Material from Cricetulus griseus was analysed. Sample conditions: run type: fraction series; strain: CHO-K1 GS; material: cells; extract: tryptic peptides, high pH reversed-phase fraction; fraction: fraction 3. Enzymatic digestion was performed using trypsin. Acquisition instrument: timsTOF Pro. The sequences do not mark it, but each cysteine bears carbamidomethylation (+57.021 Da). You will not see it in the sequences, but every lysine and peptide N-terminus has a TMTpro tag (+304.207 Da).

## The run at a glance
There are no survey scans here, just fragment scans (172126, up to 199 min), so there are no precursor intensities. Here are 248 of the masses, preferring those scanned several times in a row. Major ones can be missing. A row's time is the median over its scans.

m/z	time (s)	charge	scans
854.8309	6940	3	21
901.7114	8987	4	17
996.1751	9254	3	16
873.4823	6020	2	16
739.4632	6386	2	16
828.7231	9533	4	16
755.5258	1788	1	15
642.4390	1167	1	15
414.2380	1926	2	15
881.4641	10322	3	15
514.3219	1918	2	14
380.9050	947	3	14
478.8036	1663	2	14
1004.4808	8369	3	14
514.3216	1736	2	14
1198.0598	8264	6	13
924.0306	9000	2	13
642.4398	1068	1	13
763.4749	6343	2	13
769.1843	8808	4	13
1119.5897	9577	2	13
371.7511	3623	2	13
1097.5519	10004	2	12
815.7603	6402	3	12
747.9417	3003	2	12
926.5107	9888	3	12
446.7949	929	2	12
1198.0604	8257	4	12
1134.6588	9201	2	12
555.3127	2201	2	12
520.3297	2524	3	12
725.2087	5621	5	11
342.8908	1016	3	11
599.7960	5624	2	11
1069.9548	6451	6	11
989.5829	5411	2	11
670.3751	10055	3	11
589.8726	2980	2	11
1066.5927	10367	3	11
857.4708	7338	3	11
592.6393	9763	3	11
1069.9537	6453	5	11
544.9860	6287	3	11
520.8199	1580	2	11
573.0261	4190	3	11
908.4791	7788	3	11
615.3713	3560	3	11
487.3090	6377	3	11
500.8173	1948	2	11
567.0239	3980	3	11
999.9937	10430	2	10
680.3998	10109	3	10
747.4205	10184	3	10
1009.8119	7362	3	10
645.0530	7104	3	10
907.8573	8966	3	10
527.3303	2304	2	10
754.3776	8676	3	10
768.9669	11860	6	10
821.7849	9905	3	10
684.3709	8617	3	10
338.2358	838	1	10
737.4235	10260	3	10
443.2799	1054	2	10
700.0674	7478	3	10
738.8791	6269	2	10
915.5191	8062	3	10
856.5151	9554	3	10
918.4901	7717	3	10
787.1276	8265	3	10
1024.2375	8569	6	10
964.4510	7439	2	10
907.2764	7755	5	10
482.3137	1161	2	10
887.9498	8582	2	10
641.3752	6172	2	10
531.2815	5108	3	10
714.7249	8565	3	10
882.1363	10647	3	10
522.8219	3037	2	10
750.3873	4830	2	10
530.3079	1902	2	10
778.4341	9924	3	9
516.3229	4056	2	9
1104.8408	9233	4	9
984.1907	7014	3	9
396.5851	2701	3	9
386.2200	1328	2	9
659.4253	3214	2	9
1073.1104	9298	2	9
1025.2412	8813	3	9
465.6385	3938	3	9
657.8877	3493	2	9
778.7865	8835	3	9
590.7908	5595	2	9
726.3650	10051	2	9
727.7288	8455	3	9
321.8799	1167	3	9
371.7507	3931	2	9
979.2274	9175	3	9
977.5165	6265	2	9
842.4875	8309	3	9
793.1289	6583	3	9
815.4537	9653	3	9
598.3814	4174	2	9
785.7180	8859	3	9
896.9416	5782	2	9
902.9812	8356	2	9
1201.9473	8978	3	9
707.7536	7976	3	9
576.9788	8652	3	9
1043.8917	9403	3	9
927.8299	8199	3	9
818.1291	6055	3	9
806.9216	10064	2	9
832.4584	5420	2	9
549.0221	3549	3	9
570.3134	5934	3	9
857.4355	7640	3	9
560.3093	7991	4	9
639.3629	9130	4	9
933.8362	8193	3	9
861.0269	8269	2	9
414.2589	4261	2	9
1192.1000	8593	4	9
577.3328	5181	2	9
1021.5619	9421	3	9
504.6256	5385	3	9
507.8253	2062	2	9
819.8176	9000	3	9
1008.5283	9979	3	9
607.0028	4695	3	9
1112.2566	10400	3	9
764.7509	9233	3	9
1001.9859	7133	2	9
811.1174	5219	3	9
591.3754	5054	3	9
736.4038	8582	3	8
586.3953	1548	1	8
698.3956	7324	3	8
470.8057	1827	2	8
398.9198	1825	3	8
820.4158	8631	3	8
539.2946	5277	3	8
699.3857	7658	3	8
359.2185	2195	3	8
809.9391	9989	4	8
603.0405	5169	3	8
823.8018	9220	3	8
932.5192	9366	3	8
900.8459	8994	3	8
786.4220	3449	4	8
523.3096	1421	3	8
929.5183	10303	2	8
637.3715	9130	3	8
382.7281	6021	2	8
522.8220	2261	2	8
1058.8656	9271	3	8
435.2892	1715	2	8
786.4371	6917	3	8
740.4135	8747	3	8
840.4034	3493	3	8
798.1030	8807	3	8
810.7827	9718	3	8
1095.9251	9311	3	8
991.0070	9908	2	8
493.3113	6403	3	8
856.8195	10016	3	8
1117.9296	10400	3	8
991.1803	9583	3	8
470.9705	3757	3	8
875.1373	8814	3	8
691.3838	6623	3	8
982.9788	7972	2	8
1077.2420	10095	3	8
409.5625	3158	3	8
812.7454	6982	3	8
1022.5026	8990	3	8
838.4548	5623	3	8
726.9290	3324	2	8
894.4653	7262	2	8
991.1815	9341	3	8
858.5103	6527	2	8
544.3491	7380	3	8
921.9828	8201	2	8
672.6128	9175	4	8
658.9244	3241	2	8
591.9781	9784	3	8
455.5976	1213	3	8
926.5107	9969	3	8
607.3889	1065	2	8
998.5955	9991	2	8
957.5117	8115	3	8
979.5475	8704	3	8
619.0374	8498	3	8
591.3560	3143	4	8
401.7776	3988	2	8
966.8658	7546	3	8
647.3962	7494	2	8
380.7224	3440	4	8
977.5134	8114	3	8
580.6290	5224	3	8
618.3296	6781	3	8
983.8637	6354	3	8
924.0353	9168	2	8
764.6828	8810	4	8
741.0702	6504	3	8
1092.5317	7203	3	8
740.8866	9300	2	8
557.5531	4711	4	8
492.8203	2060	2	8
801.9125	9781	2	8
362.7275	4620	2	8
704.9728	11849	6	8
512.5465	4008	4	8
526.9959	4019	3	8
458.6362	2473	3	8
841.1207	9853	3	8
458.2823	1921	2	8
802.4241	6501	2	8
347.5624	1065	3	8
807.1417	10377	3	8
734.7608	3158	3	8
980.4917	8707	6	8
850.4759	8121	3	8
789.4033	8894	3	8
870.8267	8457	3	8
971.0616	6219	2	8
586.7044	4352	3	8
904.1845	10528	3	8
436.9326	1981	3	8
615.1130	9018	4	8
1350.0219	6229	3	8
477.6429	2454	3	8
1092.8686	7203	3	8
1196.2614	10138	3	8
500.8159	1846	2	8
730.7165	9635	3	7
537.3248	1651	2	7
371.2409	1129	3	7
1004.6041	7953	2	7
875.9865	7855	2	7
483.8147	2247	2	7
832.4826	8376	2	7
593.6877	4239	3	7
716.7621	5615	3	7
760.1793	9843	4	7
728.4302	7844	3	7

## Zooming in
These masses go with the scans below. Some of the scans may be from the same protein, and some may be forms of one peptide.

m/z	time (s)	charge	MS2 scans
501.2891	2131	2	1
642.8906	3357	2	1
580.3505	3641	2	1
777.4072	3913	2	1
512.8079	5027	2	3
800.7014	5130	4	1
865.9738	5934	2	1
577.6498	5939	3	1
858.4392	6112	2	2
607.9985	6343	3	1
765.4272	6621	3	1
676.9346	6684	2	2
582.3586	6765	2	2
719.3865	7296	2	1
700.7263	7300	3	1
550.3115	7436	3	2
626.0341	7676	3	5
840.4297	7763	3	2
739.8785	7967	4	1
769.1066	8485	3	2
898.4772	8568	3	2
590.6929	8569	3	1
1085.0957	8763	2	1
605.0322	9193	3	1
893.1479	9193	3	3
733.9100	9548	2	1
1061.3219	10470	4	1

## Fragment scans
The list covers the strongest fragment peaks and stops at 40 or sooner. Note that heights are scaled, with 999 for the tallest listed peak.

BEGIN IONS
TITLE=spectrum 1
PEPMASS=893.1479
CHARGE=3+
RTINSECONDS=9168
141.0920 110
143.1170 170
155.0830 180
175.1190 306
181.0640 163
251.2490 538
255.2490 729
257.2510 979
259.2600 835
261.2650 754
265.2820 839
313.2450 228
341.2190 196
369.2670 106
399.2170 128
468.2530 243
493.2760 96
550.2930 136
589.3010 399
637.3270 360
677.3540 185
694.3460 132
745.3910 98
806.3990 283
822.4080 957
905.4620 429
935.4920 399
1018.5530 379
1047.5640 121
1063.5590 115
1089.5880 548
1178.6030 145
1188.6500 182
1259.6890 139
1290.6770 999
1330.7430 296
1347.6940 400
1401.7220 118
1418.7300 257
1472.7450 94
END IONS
Proposed sequence: GMGSGQLQNLGAAVAIVESSNTIR
ID confidence: secure, 99%
Other contenders: -
Assigned peaks: 175.1190 is y_1, 493.2760 is b_2, 550.2930 is b_3, 637.3270 is b_4, 677.3540 is y_6, 694.3460 is b_5, 806.3990 is y_7, 822.4080 is b_6, 905.4620 is y_8, 935.4920 is b_7, 1018.5530 is y_9, 1063.5590 is b_8, 1089.5880 is y_10, 1188.6500 is y_11, 1259.6890 is y_12, 1290.6770 is b_10, 1330.7430 is y_13, 1347.6940 is b_11, 1401.7220 is b_12-17, 1418.7300 is b_12, 1472.7450 is b_13-17

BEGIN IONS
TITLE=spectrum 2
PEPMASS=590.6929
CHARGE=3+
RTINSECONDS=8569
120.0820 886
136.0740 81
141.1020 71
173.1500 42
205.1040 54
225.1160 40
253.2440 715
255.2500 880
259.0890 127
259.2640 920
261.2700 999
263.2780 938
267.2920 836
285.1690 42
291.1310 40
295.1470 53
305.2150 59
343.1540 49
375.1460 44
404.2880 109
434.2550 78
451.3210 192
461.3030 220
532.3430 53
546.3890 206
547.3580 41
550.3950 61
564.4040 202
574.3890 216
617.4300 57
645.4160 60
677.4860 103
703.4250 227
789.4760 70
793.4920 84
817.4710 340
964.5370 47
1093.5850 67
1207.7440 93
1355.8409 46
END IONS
Proposed sequence: VGIENFELLK
ID confidence: secure, 99%
Other contenders: -
Assigned peaks: 120.0820 is F immonium, 305.2150 is tag ion, 404.2880 is b_1, 451.3210 is y_1, 461.3030 is b_2, 546.3890 is a_3, 564.4040 is y_2, 574.3890 is b_3, 677.4860 is y_3, 703.4250 is b_4, 789.4760 is a_5, 817.4710 is b_5, 964.5370 is b_6, 1093.5850 is b_7

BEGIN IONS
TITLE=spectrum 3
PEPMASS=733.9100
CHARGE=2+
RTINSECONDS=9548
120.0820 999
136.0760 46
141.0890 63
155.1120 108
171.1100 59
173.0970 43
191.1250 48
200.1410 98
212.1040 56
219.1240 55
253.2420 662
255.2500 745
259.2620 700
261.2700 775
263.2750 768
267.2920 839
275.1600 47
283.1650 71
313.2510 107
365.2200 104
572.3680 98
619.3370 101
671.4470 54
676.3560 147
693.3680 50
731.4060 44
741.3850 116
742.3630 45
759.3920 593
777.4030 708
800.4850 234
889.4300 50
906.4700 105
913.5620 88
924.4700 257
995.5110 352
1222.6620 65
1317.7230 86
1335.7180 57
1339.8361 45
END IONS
Proposed sequence: EANGTFALNLL
ID confidence: secure, 99%
Other contenders: -
Assigned peaks: 120.0820 is F immonium, 619.3370 is b_3, 676.3560 is b_4, 759.3920 is b_5-18, 777.4030 is b_5, 906.4700 is b_6-18, 924.4700 is b_6, 995.5110 is b_7, 1335.7180 is b_10

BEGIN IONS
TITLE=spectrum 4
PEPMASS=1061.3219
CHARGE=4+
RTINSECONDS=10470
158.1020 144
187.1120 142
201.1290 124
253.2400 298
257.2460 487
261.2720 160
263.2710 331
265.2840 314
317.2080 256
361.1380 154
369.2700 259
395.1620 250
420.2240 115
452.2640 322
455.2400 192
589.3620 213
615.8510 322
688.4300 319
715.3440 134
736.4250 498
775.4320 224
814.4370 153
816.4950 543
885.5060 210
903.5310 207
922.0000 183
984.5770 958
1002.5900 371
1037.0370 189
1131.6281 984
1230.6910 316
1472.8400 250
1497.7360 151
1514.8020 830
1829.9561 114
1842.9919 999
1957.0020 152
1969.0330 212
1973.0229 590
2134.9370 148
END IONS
Proposed sequence: GVAGVQSVEVQLENQMVLVQTTLPSQEVQALLESTGR
ID confidence: probable, 90%
Other contenders: -
Assigned peaks: 420.2240 is y_4, 589.3620 is b_4, 688.4300 is b_5, 775.4320 is y_7, 814.4370 is y_15^2, 816.4950 is b_6, 885.5060 is b_7-18, 903.5310 is b_7, 984.5770 is b_8-18, 1002.5900 is b_8, 1131.6281 is b_9, 1230.6910 is b_10, 1497.7360 is y_14-17, 1514.8020 is y_14, 1829.9561 is y_17, 1842.9919 is b_15, 1957.0020 is b_16-17

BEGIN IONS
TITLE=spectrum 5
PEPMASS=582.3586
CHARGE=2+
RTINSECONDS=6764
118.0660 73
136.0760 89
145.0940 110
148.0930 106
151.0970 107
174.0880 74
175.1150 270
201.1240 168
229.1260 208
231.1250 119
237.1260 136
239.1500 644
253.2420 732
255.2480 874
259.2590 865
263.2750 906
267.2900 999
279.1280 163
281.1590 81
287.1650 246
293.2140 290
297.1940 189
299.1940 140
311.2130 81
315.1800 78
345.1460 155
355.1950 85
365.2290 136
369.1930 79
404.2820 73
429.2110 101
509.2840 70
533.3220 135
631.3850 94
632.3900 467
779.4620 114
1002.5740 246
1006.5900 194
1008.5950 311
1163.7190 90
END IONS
Proposed sequence: VEVFLPR
ID confidence: probable, 90%
Other contenders: -
Assigned peaks: 175.1150 is y_1, 404.2820 is b_1, 533.3220 is b_2, 631.3850 is y_5, 632.3900 is b_3, 779.4620 is b_4

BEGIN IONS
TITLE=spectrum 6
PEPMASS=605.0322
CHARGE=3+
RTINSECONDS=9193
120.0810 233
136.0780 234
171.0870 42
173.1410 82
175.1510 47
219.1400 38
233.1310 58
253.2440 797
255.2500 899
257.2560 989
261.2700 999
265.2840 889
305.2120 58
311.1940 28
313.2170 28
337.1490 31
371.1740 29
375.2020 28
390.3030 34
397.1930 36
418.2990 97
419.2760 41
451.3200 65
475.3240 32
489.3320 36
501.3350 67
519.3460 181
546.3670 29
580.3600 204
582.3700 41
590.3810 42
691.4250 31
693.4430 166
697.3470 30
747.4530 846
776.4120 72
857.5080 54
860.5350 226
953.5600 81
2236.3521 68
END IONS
Proposed sequence: LTIDLPYLEK
ID confidence: probable, 90%
Other contenders: -
Assigned peaks: 136.0780 is Y immonium, 305.2120 is tag ion, 390.3030 is a_1, 418.2990 is b_1, 451.3200 is y_1, 501.3350 is b_2-18, 519.3460 is b_2, 580.3600 is y_2, 693.4430 is y_3, 747.4530 is b_4, 860.5350 is b_5, 953.5600 is y_5

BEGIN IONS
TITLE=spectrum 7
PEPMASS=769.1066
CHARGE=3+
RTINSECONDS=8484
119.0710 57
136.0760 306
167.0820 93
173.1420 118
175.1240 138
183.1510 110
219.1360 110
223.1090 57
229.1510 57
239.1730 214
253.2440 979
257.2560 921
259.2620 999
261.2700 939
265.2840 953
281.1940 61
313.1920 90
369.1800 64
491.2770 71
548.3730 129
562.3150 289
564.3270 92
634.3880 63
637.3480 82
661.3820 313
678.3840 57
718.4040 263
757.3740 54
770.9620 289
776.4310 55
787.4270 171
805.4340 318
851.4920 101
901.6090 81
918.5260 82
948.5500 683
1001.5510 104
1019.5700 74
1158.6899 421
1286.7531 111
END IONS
Proposed sequence: GEAVGSITQPLPSSYLIIR
ID confidence: secure, 99%
Other contenders: -
Assigned peaks: 136.0760 is Y immonium, 491.2770 is b_2, 562.3150 is b_3, 661.3820 is b_4, 718.4040 is b_5, 787.4270 is b_6-18, 805.4340 is b_6, 851.4920 is y_7, 918.5260 is b_7, 948.5500 is y_8, 1001.5510 is b_8-18, 1019.5700 is b_8, 1158.6899 is y_10, 1286.7531 is y_11

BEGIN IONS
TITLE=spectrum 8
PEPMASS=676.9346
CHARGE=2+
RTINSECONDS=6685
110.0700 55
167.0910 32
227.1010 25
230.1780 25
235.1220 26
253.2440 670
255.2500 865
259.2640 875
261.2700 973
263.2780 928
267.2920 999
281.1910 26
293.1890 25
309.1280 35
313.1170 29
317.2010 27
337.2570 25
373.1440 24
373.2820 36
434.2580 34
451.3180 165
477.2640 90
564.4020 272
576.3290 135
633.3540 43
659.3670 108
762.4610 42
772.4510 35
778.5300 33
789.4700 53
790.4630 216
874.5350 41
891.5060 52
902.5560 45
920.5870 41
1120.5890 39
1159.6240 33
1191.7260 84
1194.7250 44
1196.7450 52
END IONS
Proposed sequence: unidentified

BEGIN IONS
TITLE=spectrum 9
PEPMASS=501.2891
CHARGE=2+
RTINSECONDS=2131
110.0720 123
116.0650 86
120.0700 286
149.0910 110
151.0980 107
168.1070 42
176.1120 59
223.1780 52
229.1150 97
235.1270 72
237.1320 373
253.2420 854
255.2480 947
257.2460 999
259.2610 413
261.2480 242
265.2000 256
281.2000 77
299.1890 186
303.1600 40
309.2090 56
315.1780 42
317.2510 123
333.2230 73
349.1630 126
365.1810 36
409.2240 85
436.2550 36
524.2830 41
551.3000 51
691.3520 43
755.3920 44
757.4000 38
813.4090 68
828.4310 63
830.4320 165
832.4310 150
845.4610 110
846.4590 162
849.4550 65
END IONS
Proposed sequence: no peptide assigned

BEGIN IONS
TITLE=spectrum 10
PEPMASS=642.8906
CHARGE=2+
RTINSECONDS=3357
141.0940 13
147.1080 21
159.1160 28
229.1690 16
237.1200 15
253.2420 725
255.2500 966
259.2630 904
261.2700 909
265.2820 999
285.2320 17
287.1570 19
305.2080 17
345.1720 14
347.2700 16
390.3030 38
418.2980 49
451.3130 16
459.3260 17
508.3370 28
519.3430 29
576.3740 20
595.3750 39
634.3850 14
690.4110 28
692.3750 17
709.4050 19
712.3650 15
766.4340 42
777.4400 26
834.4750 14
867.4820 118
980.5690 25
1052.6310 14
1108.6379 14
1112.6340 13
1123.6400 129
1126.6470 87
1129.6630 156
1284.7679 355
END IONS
Proposed sequence: ITGNSGK
ID confidence: probable, 90%
Other contenders: -
Assigned peaks: 390.3030 is a_1, 418.2980 is b_1, 451.3130 is y_1, 508.3370 is y_2, 519.3430 is b_2, 576.3740 is b_3, 595.3750 is y_3, 634.3850 is parent-17^2, 690.4110 is b_4, 709.4050 is y_4, 766.4340 is y_5, 777.4400 is b_5, 834.4750 is b_6, 867.4820 is y_6, 1284.7679 is parent

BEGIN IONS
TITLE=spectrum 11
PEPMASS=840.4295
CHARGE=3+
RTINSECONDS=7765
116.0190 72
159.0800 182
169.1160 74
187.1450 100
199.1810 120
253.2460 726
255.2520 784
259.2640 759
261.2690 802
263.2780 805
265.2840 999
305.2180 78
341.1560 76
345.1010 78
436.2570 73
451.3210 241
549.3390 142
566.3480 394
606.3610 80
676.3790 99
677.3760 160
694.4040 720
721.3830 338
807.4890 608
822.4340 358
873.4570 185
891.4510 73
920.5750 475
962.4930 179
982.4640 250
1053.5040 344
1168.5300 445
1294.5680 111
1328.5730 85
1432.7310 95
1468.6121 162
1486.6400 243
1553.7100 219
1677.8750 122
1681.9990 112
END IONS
Proposed sequence: MLGDTCADCGTILLQDK
ID confidence: secure, 99%
Other contenders: -
Assigned peaks: 436.2570 is b_1, 451.3210 is y_1, 549.3390 is b_2, 566.3480 is y_2, 606.3610 is b_3, 676.3790 is y_9^2, 677.3760 is y_3-17, 694.4040 is y_3, 721.3830 is b_4, 807.4890 is y_4, 822.4340 is b_5, 891.4510 is y_13-17^2, 920.5750 is y_5, 982.4640 is b_6, 1053.5040 is b_7, 1168.5300 is b_8, 1328.5730 is b_9, 1468.6121 is b_11-18, 1486.6400 is b_11

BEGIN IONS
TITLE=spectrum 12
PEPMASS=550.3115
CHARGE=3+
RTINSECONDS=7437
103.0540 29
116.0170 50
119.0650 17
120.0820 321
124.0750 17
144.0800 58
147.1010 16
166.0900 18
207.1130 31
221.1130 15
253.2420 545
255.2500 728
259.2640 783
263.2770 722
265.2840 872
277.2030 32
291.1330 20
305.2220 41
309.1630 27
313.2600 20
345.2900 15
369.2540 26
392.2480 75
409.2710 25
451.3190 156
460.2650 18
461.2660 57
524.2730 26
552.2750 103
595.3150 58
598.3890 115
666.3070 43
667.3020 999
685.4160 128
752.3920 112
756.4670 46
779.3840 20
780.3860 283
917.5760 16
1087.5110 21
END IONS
Proposed sequence: SCDLLASFK
ID confidence: secure, 99%
Other contenders: -
Assigned peaks: 120.0820 is F immonium, 392.2480 is b_1, 451.3190 is y_1, 524.2730 is a_2, 552.2750 is b_2, 598.3890 is y_2, 667.3020 is b_3, 685.4160 is y_3, 752.3920 is a_4, 756.4670 is y_4, 780.3860 is b_4

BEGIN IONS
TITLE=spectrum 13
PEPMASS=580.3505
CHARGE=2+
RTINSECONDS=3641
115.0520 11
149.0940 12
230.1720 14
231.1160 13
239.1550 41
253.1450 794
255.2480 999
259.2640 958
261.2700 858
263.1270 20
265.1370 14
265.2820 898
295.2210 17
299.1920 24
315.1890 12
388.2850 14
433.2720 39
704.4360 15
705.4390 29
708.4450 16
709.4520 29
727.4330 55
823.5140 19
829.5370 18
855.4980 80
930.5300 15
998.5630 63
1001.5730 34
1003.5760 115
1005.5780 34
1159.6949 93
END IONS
Proposed sequence: unassigned

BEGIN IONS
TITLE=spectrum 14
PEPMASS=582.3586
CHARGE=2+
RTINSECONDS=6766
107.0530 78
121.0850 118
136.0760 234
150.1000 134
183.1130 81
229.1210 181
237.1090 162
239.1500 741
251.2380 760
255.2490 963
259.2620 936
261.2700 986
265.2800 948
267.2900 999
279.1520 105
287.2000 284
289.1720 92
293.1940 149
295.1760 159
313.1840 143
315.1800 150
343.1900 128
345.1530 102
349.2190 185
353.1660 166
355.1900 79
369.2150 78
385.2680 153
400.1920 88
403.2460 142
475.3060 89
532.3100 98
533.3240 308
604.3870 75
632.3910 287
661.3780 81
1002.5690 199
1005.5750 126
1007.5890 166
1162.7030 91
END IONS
Proposed sequence: VEVFLPR
ID confidence: favoured, 65%
Other contenders: -
Assigned peaks: 533.3240 is b_2, 604.3870 is a_3, 632.3910 is b_3

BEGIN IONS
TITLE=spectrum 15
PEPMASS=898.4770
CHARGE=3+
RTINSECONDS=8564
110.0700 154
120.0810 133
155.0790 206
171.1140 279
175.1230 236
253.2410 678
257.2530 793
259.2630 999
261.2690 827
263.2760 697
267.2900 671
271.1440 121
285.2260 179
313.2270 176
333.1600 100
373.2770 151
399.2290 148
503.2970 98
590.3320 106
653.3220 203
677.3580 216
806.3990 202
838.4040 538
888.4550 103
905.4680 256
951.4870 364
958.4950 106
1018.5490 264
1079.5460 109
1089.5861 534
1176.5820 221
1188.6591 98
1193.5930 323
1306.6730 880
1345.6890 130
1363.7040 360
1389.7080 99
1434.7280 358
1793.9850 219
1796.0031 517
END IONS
Compared with scan 1, the neutral mass is about 15.99 Da heavier. Shared peaks include that scan's y_6, y_7, y_8, y_9, y_10 and y_11. Moved by the same mass: that scan's b_4 to 653.3220, b_6 to 838.4040, b_7 to 951.4870, b_8 to 1079.5460, b_10 to 1306.6730.
Proposed sequence: GM(ox)GSGQLQNLGAAVAIVESSNTIR
ID confidence: secure, 99%
Other contenders: -
Assigned peaks: 171.1140 is internal LG, 503.2970 is y_4, 590.3320 is y_5, 653.3220 is b_4, 677.3580 is y_6, 806.3990 is y_7, 838.4040 is b_6, 905.4680 is y_8, 951.4870 is b_7, 1018.5490 is y_9, 1079.5460 is b_8, 1089.5861 is y_10, 1188.6591 is y_11, 1193.5930 is b_9, 1306.6730 is b_10, 1345.6890 is b_11-18, 1363.7040 is b_11, 1434.7280 is b_12

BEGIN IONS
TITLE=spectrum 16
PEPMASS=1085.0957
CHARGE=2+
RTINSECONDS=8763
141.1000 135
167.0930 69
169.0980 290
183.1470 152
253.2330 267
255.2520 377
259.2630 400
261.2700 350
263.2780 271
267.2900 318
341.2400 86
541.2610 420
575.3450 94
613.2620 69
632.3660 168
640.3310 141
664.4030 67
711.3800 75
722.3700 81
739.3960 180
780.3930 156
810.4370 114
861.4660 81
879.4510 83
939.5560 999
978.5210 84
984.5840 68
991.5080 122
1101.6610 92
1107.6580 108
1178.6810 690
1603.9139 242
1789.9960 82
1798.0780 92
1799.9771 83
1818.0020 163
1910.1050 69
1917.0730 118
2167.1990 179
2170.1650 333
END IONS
Proposed sequence: AAQGPPLPAAPLNTDVVAY
ID confidence: probable, 90%
Other contenders: -
Assigned peaks: 541.2610 is internal PLNTD, 575.3450 is b_3, 632.3660 is b_4, 640.3310 is internal PLNTDV, 939.5560 is b_7, 991.5080 is y_9, 1178.6810 is b_10, 1603.9139 is b_14, 1818.0020 is b_16, 1917.0730 is b_17

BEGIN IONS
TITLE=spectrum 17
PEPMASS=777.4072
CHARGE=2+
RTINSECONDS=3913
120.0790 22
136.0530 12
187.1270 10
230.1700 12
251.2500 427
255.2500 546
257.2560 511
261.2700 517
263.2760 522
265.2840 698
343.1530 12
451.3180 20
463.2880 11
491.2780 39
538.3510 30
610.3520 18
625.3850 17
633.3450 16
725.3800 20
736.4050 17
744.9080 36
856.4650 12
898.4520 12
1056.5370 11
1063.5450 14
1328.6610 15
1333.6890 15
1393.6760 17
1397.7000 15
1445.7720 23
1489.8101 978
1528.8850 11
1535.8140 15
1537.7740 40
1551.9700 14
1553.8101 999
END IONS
Proposed sequence: ADFSGM(ox)SSK
ID confidence: probable, 90%
Other contenders: -
Assigned peaks: 120.0790 is F immonium, 451.3180 is y_1, 463.2880 is a_2, 491.2780 is b_2, 538.3510 is y_2, 610.3520 is a_3, 625.3850 is y_3, 725.3800 is b_4, 898.4520 is y_6-18, 1063.5450 is y_7, 1553.8101 is parent

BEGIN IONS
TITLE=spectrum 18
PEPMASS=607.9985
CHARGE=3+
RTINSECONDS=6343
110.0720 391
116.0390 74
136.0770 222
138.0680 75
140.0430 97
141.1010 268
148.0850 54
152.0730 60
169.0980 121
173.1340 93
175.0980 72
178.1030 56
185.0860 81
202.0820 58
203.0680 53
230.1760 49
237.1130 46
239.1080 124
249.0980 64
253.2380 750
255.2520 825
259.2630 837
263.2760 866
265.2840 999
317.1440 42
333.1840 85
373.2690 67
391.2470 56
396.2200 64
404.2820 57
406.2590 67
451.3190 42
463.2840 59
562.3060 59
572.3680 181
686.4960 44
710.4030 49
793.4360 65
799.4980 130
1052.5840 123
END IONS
Proposed sequence: not identified

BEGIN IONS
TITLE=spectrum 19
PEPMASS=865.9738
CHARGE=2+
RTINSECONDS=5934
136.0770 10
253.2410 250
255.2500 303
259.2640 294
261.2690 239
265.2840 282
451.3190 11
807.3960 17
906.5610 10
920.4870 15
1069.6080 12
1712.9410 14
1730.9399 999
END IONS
Proposed sequence: ACAEALCSLK
ID confidence: probable, 90%
Other contenders: -
Assigned peaks: 451.3190 is y_1, 807.3960 is b_5, 920.4870 is b_6, 1730.9399 is parent

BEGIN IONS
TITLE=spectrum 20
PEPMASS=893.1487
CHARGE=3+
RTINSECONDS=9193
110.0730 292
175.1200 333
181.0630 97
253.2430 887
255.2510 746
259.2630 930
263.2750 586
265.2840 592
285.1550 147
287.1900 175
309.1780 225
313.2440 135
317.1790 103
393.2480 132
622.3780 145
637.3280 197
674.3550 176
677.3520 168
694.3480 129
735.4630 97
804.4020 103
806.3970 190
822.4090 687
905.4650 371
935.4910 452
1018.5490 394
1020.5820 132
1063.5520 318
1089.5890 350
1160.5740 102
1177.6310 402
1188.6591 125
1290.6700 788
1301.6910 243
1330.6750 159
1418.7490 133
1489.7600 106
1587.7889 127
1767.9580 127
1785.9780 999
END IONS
The same precursor as scan 1 and at about the same time. The peaks in common include that scan's b_12, y_1, y_6, y_7, y_8, y_9, y_10 and y_11.
Proposed sequence: GMGSGQLQNLGAAVAIVESSNTIR
ID confidence: secure, 99%
Other contenders: -
Assigned peaks: 175.1200 is y_1, 285.1550 is internal NLG, 637.3280 is b_4, 677.3520 is y_6, 694.3480 is b_5, 804.4020 is b_6-18, 806.3970 is y_7, 822.4090 is b_6, 905.4650 is y_8, 935.4910 is b_7, 1018.5490 is y_9, 1063.5520 is b_8, 1089.5890 is y_10, 1160.5740 is b_9-17, 1188.6591 is y_11, 1290.6700 is b_10, 1330.6750 is b_11-17, 1418.7490 is b_12, 1489.7600 is b_13

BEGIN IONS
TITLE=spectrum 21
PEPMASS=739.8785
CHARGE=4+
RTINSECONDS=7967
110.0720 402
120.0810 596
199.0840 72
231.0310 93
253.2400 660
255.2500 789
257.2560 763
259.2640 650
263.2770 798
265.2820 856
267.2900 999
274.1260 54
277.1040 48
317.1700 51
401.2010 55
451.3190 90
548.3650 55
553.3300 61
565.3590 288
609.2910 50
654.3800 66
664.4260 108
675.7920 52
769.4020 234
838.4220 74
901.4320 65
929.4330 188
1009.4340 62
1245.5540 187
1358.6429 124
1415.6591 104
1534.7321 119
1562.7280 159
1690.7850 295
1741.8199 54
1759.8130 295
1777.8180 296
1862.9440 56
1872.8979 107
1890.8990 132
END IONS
Proposed sequence: CSGNGGGDVHLGFQSLLCEVNK
ID confidence: secure, 99%
Other contenders: -
Assigned peaks: 110.0720 is H immonium, 120.0810 is F immonium, 451.3190 is y_1, 565.3590 is y_2, 609.2910 is b_3, 664.4260 is y_3, 1009.4340 is b_8, 1245.5540 is b_10, 1358.6429 is b_11, 1415.6591 is b_12, 1534.7321 is a_13, 1562.7280 is b_13, 1690.7850 is b_14, 1759.8130 is b_15-18, 1777.8180 is b_15, 1872.8979 is b_16-18, 1890.8990 is b_16

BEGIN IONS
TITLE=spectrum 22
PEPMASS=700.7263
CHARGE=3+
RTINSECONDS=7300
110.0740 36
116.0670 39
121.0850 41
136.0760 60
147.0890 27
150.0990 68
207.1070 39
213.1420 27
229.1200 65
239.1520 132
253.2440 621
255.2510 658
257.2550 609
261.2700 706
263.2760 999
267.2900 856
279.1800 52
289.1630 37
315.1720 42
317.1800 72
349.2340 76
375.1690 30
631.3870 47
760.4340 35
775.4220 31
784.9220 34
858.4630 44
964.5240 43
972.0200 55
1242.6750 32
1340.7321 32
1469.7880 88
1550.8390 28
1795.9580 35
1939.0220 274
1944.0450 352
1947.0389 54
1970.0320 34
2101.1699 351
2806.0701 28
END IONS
Relative to scan 5, the neutral mass is about 936.45 Da heavier. The peaks in common include scan 5's y_5. Moved by the same mass: scan 5's b_1 to 1340.7321 (b_6 here), b_2 to 1469.7880 (b_7 here).
Proposed sequence: MDEEKVEVFLPR
ID confidence: probable, 90%
Other contenders: -
Assigned peaks: 631.3870 is y_5, 760.4340 is y_6, 784.9220 is b_8^2, 858.4630 is b_9^2, 1340.7321 is b_6, 1469.7880 is b_7, 1550.8390 is b_8-18

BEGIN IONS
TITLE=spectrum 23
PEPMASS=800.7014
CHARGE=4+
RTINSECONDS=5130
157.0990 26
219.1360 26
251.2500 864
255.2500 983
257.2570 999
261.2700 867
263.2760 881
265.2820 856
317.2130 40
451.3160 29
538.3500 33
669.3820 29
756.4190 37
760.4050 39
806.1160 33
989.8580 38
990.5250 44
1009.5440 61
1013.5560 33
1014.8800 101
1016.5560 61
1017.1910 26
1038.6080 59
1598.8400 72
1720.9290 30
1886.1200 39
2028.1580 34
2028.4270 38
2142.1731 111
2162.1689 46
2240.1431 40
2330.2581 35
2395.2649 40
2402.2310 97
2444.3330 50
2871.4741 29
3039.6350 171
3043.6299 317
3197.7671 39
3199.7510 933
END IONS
Proposed sequence: GKEDISQNKDDTSLSMSK
ID confidence: probable, 90%
Other contenders: -
Assigned peaks: 451.3160 is y_1, 538.3500 is y_2, 669.3820 is y_3, 756.4190 is y_4, 1038.6080 is b_4, 2028.1580 is b_10, 2162.1689 is y_14, 2444.3330 is b_14, 3199.7510 is parent

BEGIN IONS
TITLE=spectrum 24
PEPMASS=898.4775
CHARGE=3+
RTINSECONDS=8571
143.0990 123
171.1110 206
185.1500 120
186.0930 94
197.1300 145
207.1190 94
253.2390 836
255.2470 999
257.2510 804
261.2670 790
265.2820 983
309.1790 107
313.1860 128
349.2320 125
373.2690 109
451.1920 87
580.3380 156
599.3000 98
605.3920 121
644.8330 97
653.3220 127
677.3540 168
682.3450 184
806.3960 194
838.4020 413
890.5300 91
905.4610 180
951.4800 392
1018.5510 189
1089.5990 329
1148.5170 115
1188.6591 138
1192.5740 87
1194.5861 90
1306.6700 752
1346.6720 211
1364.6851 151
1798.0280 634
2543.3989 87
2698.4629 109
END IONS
The same precursor as scan 15 and at about the same time. The peaks in common include scan 15's b_7, b_10, y_6, y_7, y_8, y_9, y_10 and y_11.
Proposed sequence: GM(ox)GSGQLQNLGAAVAIVESSNTIR
ID confidence: probable, 90%
Other contenders: -
Assigned peaks: 313.1860 is internal LGAA, 653.3220 is b_4, 677.3540 is y_6, 806.3960 is y_7, 838.4020 is b_6, 905.4610 is y_8, 951.4800 is b_7, 1018.5510 is y_9, 1089.5990 is y_10, 1188.6591 is y_11, 1306.6700 is b_10, 1346.6720 is b_11-17

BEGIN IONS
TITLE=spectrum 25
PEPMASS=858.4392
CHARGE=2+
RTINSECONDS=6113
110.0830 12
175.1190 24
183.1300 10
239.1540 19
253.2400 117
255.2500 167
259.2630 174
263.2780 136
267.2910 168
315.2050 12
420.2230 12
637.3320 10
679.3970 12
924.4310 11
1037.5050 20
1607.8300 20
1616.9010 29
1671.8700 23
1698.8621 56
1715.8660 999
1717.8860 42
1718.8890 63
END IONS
Proposed sequence: CITLFQNDTGSR
ID confidence: probable, 90%
Other contenders: -
Assigned peaks: 175.1190 is y_1, 420.2230 is y_4, 924.4310 is y_8, 1037.5050 is y_9, 1715.8660 is parent

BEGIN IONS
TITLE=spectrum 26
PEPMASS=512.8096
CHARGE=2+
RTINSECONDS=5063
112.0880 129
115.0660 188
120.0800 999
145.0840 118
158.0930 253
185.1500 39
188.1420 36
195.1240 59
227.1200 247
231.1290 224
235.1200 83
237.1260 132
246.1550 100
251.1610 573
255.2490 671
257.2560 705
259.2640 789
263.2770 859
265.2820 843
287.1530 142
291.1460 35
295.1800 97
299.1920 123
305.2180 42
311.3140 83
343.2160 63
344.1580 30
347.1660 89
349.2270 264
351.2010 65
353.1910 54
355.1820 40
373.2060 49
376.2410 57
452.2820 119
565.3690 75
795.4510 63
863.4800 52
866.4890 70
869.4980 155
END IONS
Proposed sequence: unidentified

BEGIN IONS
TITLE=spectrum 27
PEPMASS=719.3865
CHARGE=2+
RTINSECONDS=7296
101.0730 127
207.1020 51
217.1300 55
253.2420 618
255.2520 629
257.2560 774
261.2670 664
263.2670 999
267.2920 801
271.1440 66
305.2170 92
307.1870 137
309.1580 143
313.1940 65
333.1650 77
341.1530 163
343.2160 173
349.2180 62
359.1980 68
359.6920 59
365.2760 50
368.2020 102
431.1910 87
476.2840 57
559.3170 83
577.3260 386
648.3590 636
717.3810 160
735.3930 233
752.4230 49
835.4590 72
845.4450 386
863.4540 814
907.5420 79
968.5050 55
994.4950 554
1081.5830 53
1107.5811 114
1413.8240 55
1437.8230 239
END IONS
Proposed sequence: GNTASQMIQAL
ID confidence: secure, 99%
Other contenders: -
Assigned peaks: 305.2170 is tag ion, 476.2840 is b_2, 559.3170 is b_3-18, 577.3260 is b_3, 648.3590 is b_4, 717.3810 is b_5-18, 735.3930 is b_5, 835.4590 is a_6, 845.4450 is b_6-18, 863.4540 is b_6, 994.4950 is b_7, 1107.5811 is b_8

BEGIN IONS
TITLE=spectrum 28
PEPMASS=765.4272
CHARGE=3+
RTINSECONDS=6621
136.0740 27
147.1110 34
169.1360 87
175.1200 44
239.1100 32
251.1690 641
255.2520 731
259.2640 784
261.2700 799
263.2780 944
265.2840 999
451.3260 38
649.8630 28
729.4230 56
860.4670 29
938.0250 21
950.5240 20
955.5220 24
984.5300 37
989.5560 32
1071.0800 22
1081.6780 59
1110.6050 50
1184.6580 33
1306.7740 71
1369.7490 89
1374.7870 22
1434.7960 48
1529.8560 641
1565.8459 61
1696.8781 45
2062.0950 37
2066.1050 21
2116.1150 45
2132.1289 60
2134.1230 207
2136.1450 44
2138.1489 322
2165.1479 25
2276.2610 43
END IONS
Proposed sequence: DEEKPVQMMFK
ID confidence: probable, 90%
Other contenders: -
Assigned peaks: 451.3260 is y_1, 729.4230 is y_3, 860.4670 is y_4, 938.0250 is y_10^2, 1184.6580 is y_7, 1306.7740 is b_6, 1434.7960 is b_7, 1565.8459 is b_8, 1696.8781 is b_9

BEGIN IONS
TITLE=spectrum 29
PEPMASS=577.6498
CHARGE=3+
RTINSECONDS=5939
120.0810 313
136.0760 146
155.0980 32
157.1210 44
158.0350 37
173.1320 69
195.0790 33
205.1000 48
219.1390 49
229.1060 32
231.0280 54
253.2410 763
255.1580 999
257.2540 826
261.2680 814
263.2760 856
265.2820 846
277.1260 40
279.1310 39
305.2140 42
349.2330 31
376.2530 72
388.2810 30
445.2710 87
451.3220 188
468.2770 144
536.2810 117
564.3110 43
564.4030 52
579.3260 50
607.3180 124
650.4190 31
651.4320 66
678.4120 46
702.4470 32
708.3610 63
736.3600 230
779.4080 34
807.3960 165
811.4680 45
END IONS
Proposed sequence: ACAEALCSLK
ID confidence: probable, 90%
Other contenders: -
Assigned peaks: 305.2140 is tag ion, 376.2530 is b_1, 451.3220 is y_1, 536.2810 is b_2, 564.4030 is y_2, 579.3260 is a_3, 607.3180 is b_3, 651.4320 is y_3, 708.3610 is a_4, 736.3600 is b_4, 779.4080 is a_5, 807.3960 is b_5, 811.4680 is y_4

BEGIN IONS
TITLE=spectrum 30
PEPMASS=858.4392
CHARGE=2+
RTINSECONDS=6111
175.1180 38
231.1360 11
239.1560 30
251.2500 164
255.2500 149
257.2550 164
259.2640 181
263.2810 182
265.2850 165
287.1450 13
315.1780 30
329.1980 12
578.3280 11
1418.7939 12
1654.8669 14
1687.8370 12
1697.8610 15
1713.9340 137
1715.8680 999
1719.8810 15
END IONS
Proposed sequence: CITLFQNDTGSR
ID confidence: uncertain, 60%
Other contenders: -
Assigned peaks: 175.1180 is y_1, 578.3280 is b_2, 1715.8680 is parent

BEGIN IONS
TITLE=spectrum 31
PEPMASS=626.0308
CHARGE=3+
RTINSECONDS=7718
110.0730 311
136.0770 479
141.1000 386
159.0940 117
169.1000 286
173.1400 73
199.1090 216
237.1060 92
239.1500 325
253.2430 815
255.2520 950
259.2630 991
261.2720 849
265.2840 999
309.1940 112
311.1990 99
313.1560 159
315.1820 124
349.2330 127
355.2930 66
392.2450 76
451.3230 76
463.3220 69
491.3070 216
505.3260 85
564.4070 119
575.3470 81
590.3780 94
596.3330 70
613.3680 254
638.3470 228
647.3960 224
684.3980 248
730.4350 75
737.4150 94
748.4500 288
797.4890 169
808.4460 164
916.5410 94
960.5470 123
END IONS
Proposed sequence: SVVGTPAYLAPEVLR
ID confidence: secure, 99%
Other contenders: -
Assigned peaks: 136.0770 is Y immonium, 392.2450 is b_1, 463.3220 is a_2, 491.3070 is b_2, 590.3780 is b_3, 596.3330 is y_5-17, 613.3680 is y_5, 647.3960 is b_4, 684.3980 is y_6, 730.4350 is b_5-18, 748.4500 is b_5, 797.4890 is y_7, 916.5410 is b_7, 960.5470 is y_8

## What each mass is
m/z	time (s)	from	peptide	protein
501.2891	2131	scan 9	unknown	-
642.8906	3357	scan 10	ITGNSGK	Ccs
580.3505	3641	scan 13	unknown	-
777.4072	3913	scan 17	ADFSGM(ox)SSK	Serpin B6 (A0A8C2M7B0)
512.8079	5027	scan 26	unknown	-
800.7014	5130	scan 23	GKEDISQNKDDTSLSMSK	Osbpl8
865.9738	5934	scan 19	ACAEALCSLK	Znrd2
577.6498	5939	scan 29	ACAEALCSLK	Znrd2
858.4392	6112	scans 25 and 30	CITLFQNDTGSR	Prkd1
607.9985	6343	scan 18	unknown	-
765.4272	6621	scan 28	DEEKPVQMMFK	Serpin B6 (A0A8C2M7B0)
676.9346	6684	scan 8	unknown	-
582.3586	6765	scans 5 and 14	VEVFLPR	Serpin B6 (A0A8C2M7B0)
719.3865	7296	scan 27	GNTASQMIQAL	Serpin B6 (A0A8C2M7B0)
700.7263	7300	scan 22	MDEEKVEVFLPR	Serpin B6 (A0A8C2M7B0)
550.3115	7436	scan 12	SCDLLASFK	Serpin B6 (A0A8C2M7B0)
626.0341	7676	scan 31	SVVGTPAYLAPEVLR	Prkd1
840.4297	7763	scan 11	MLGDTCADCGTILLQDK	Znrd2
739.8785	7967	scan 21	CSGNGGGDVHLGFQSLLCEVNK	Serpin B6 (A0A8C2M7B0)
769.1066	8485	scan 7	GEAVGSITQPLPSSYLIIR	Osbpl8
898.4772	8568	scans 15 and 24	GM(ox)GSGQLQNLGAAVAIVESSNTIR	Ccs
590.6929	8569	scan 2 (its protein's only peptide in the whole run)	VGIENFELLK	Rps6ka5 (rests on one peptide)
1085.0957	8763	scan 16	AAQGPPLPAAPLNTDVVAY	Znrd2
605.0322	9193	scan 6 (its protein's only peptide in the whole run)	LTIDLPYLEK	Haus6 (rests on one peptide)
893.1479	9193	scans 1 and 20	GMGSGQLQNLGAAVAIVESSNTIR	Ccs
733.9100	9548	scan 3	EANGTFALNLL	Serpin B6 (A0A8C2M7B0)
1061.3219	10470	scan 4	GVAGVQSVEVQLENQMVLVQTTLPSQEVQALLESTGR	Ccs

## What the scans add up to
- Scans 1, 4, 10, 15, 20 and 24: 3 peptides of Copper chaperone for superoxide dismutase (Ccs, G3I4K4). These scans cover residues 35-71, 77-100 and 217-223 of its 274 residues.
- Scans 3, 5, 12, 17, 21, 22, 27 and 28: 8 peptides of Serpin B6 (LOC100760352, A0A8C2M7B0). These scans cover residues 27-37, 68-78, 83-104, 122-130, 215-225, 285-296 and 322-330 of its 399 residues. Scan 14 may belong here too.
- Scans 7 and 23: 2 peptides of Oxysterol-binding protein (Osbpl8, A0A9J7F576). These scans cover residues 93-110 and 244-262 of its 940 residues.
- Scans 11, 16, 19 and 29: 3 peptides of Protein ZNRD2 (Znrd2, G3IGT5). These scans cover residues 48-64, 134-152 and 186-195 of its 199 residues.
- Scans 25 and 31: 2 peptides of Serine/threonine-protein kinase (Prkd1, A0A8C2MNN4). These scans cover residues 456-467 and 748-762 of its 918 residues. Scan 30 may belong here too.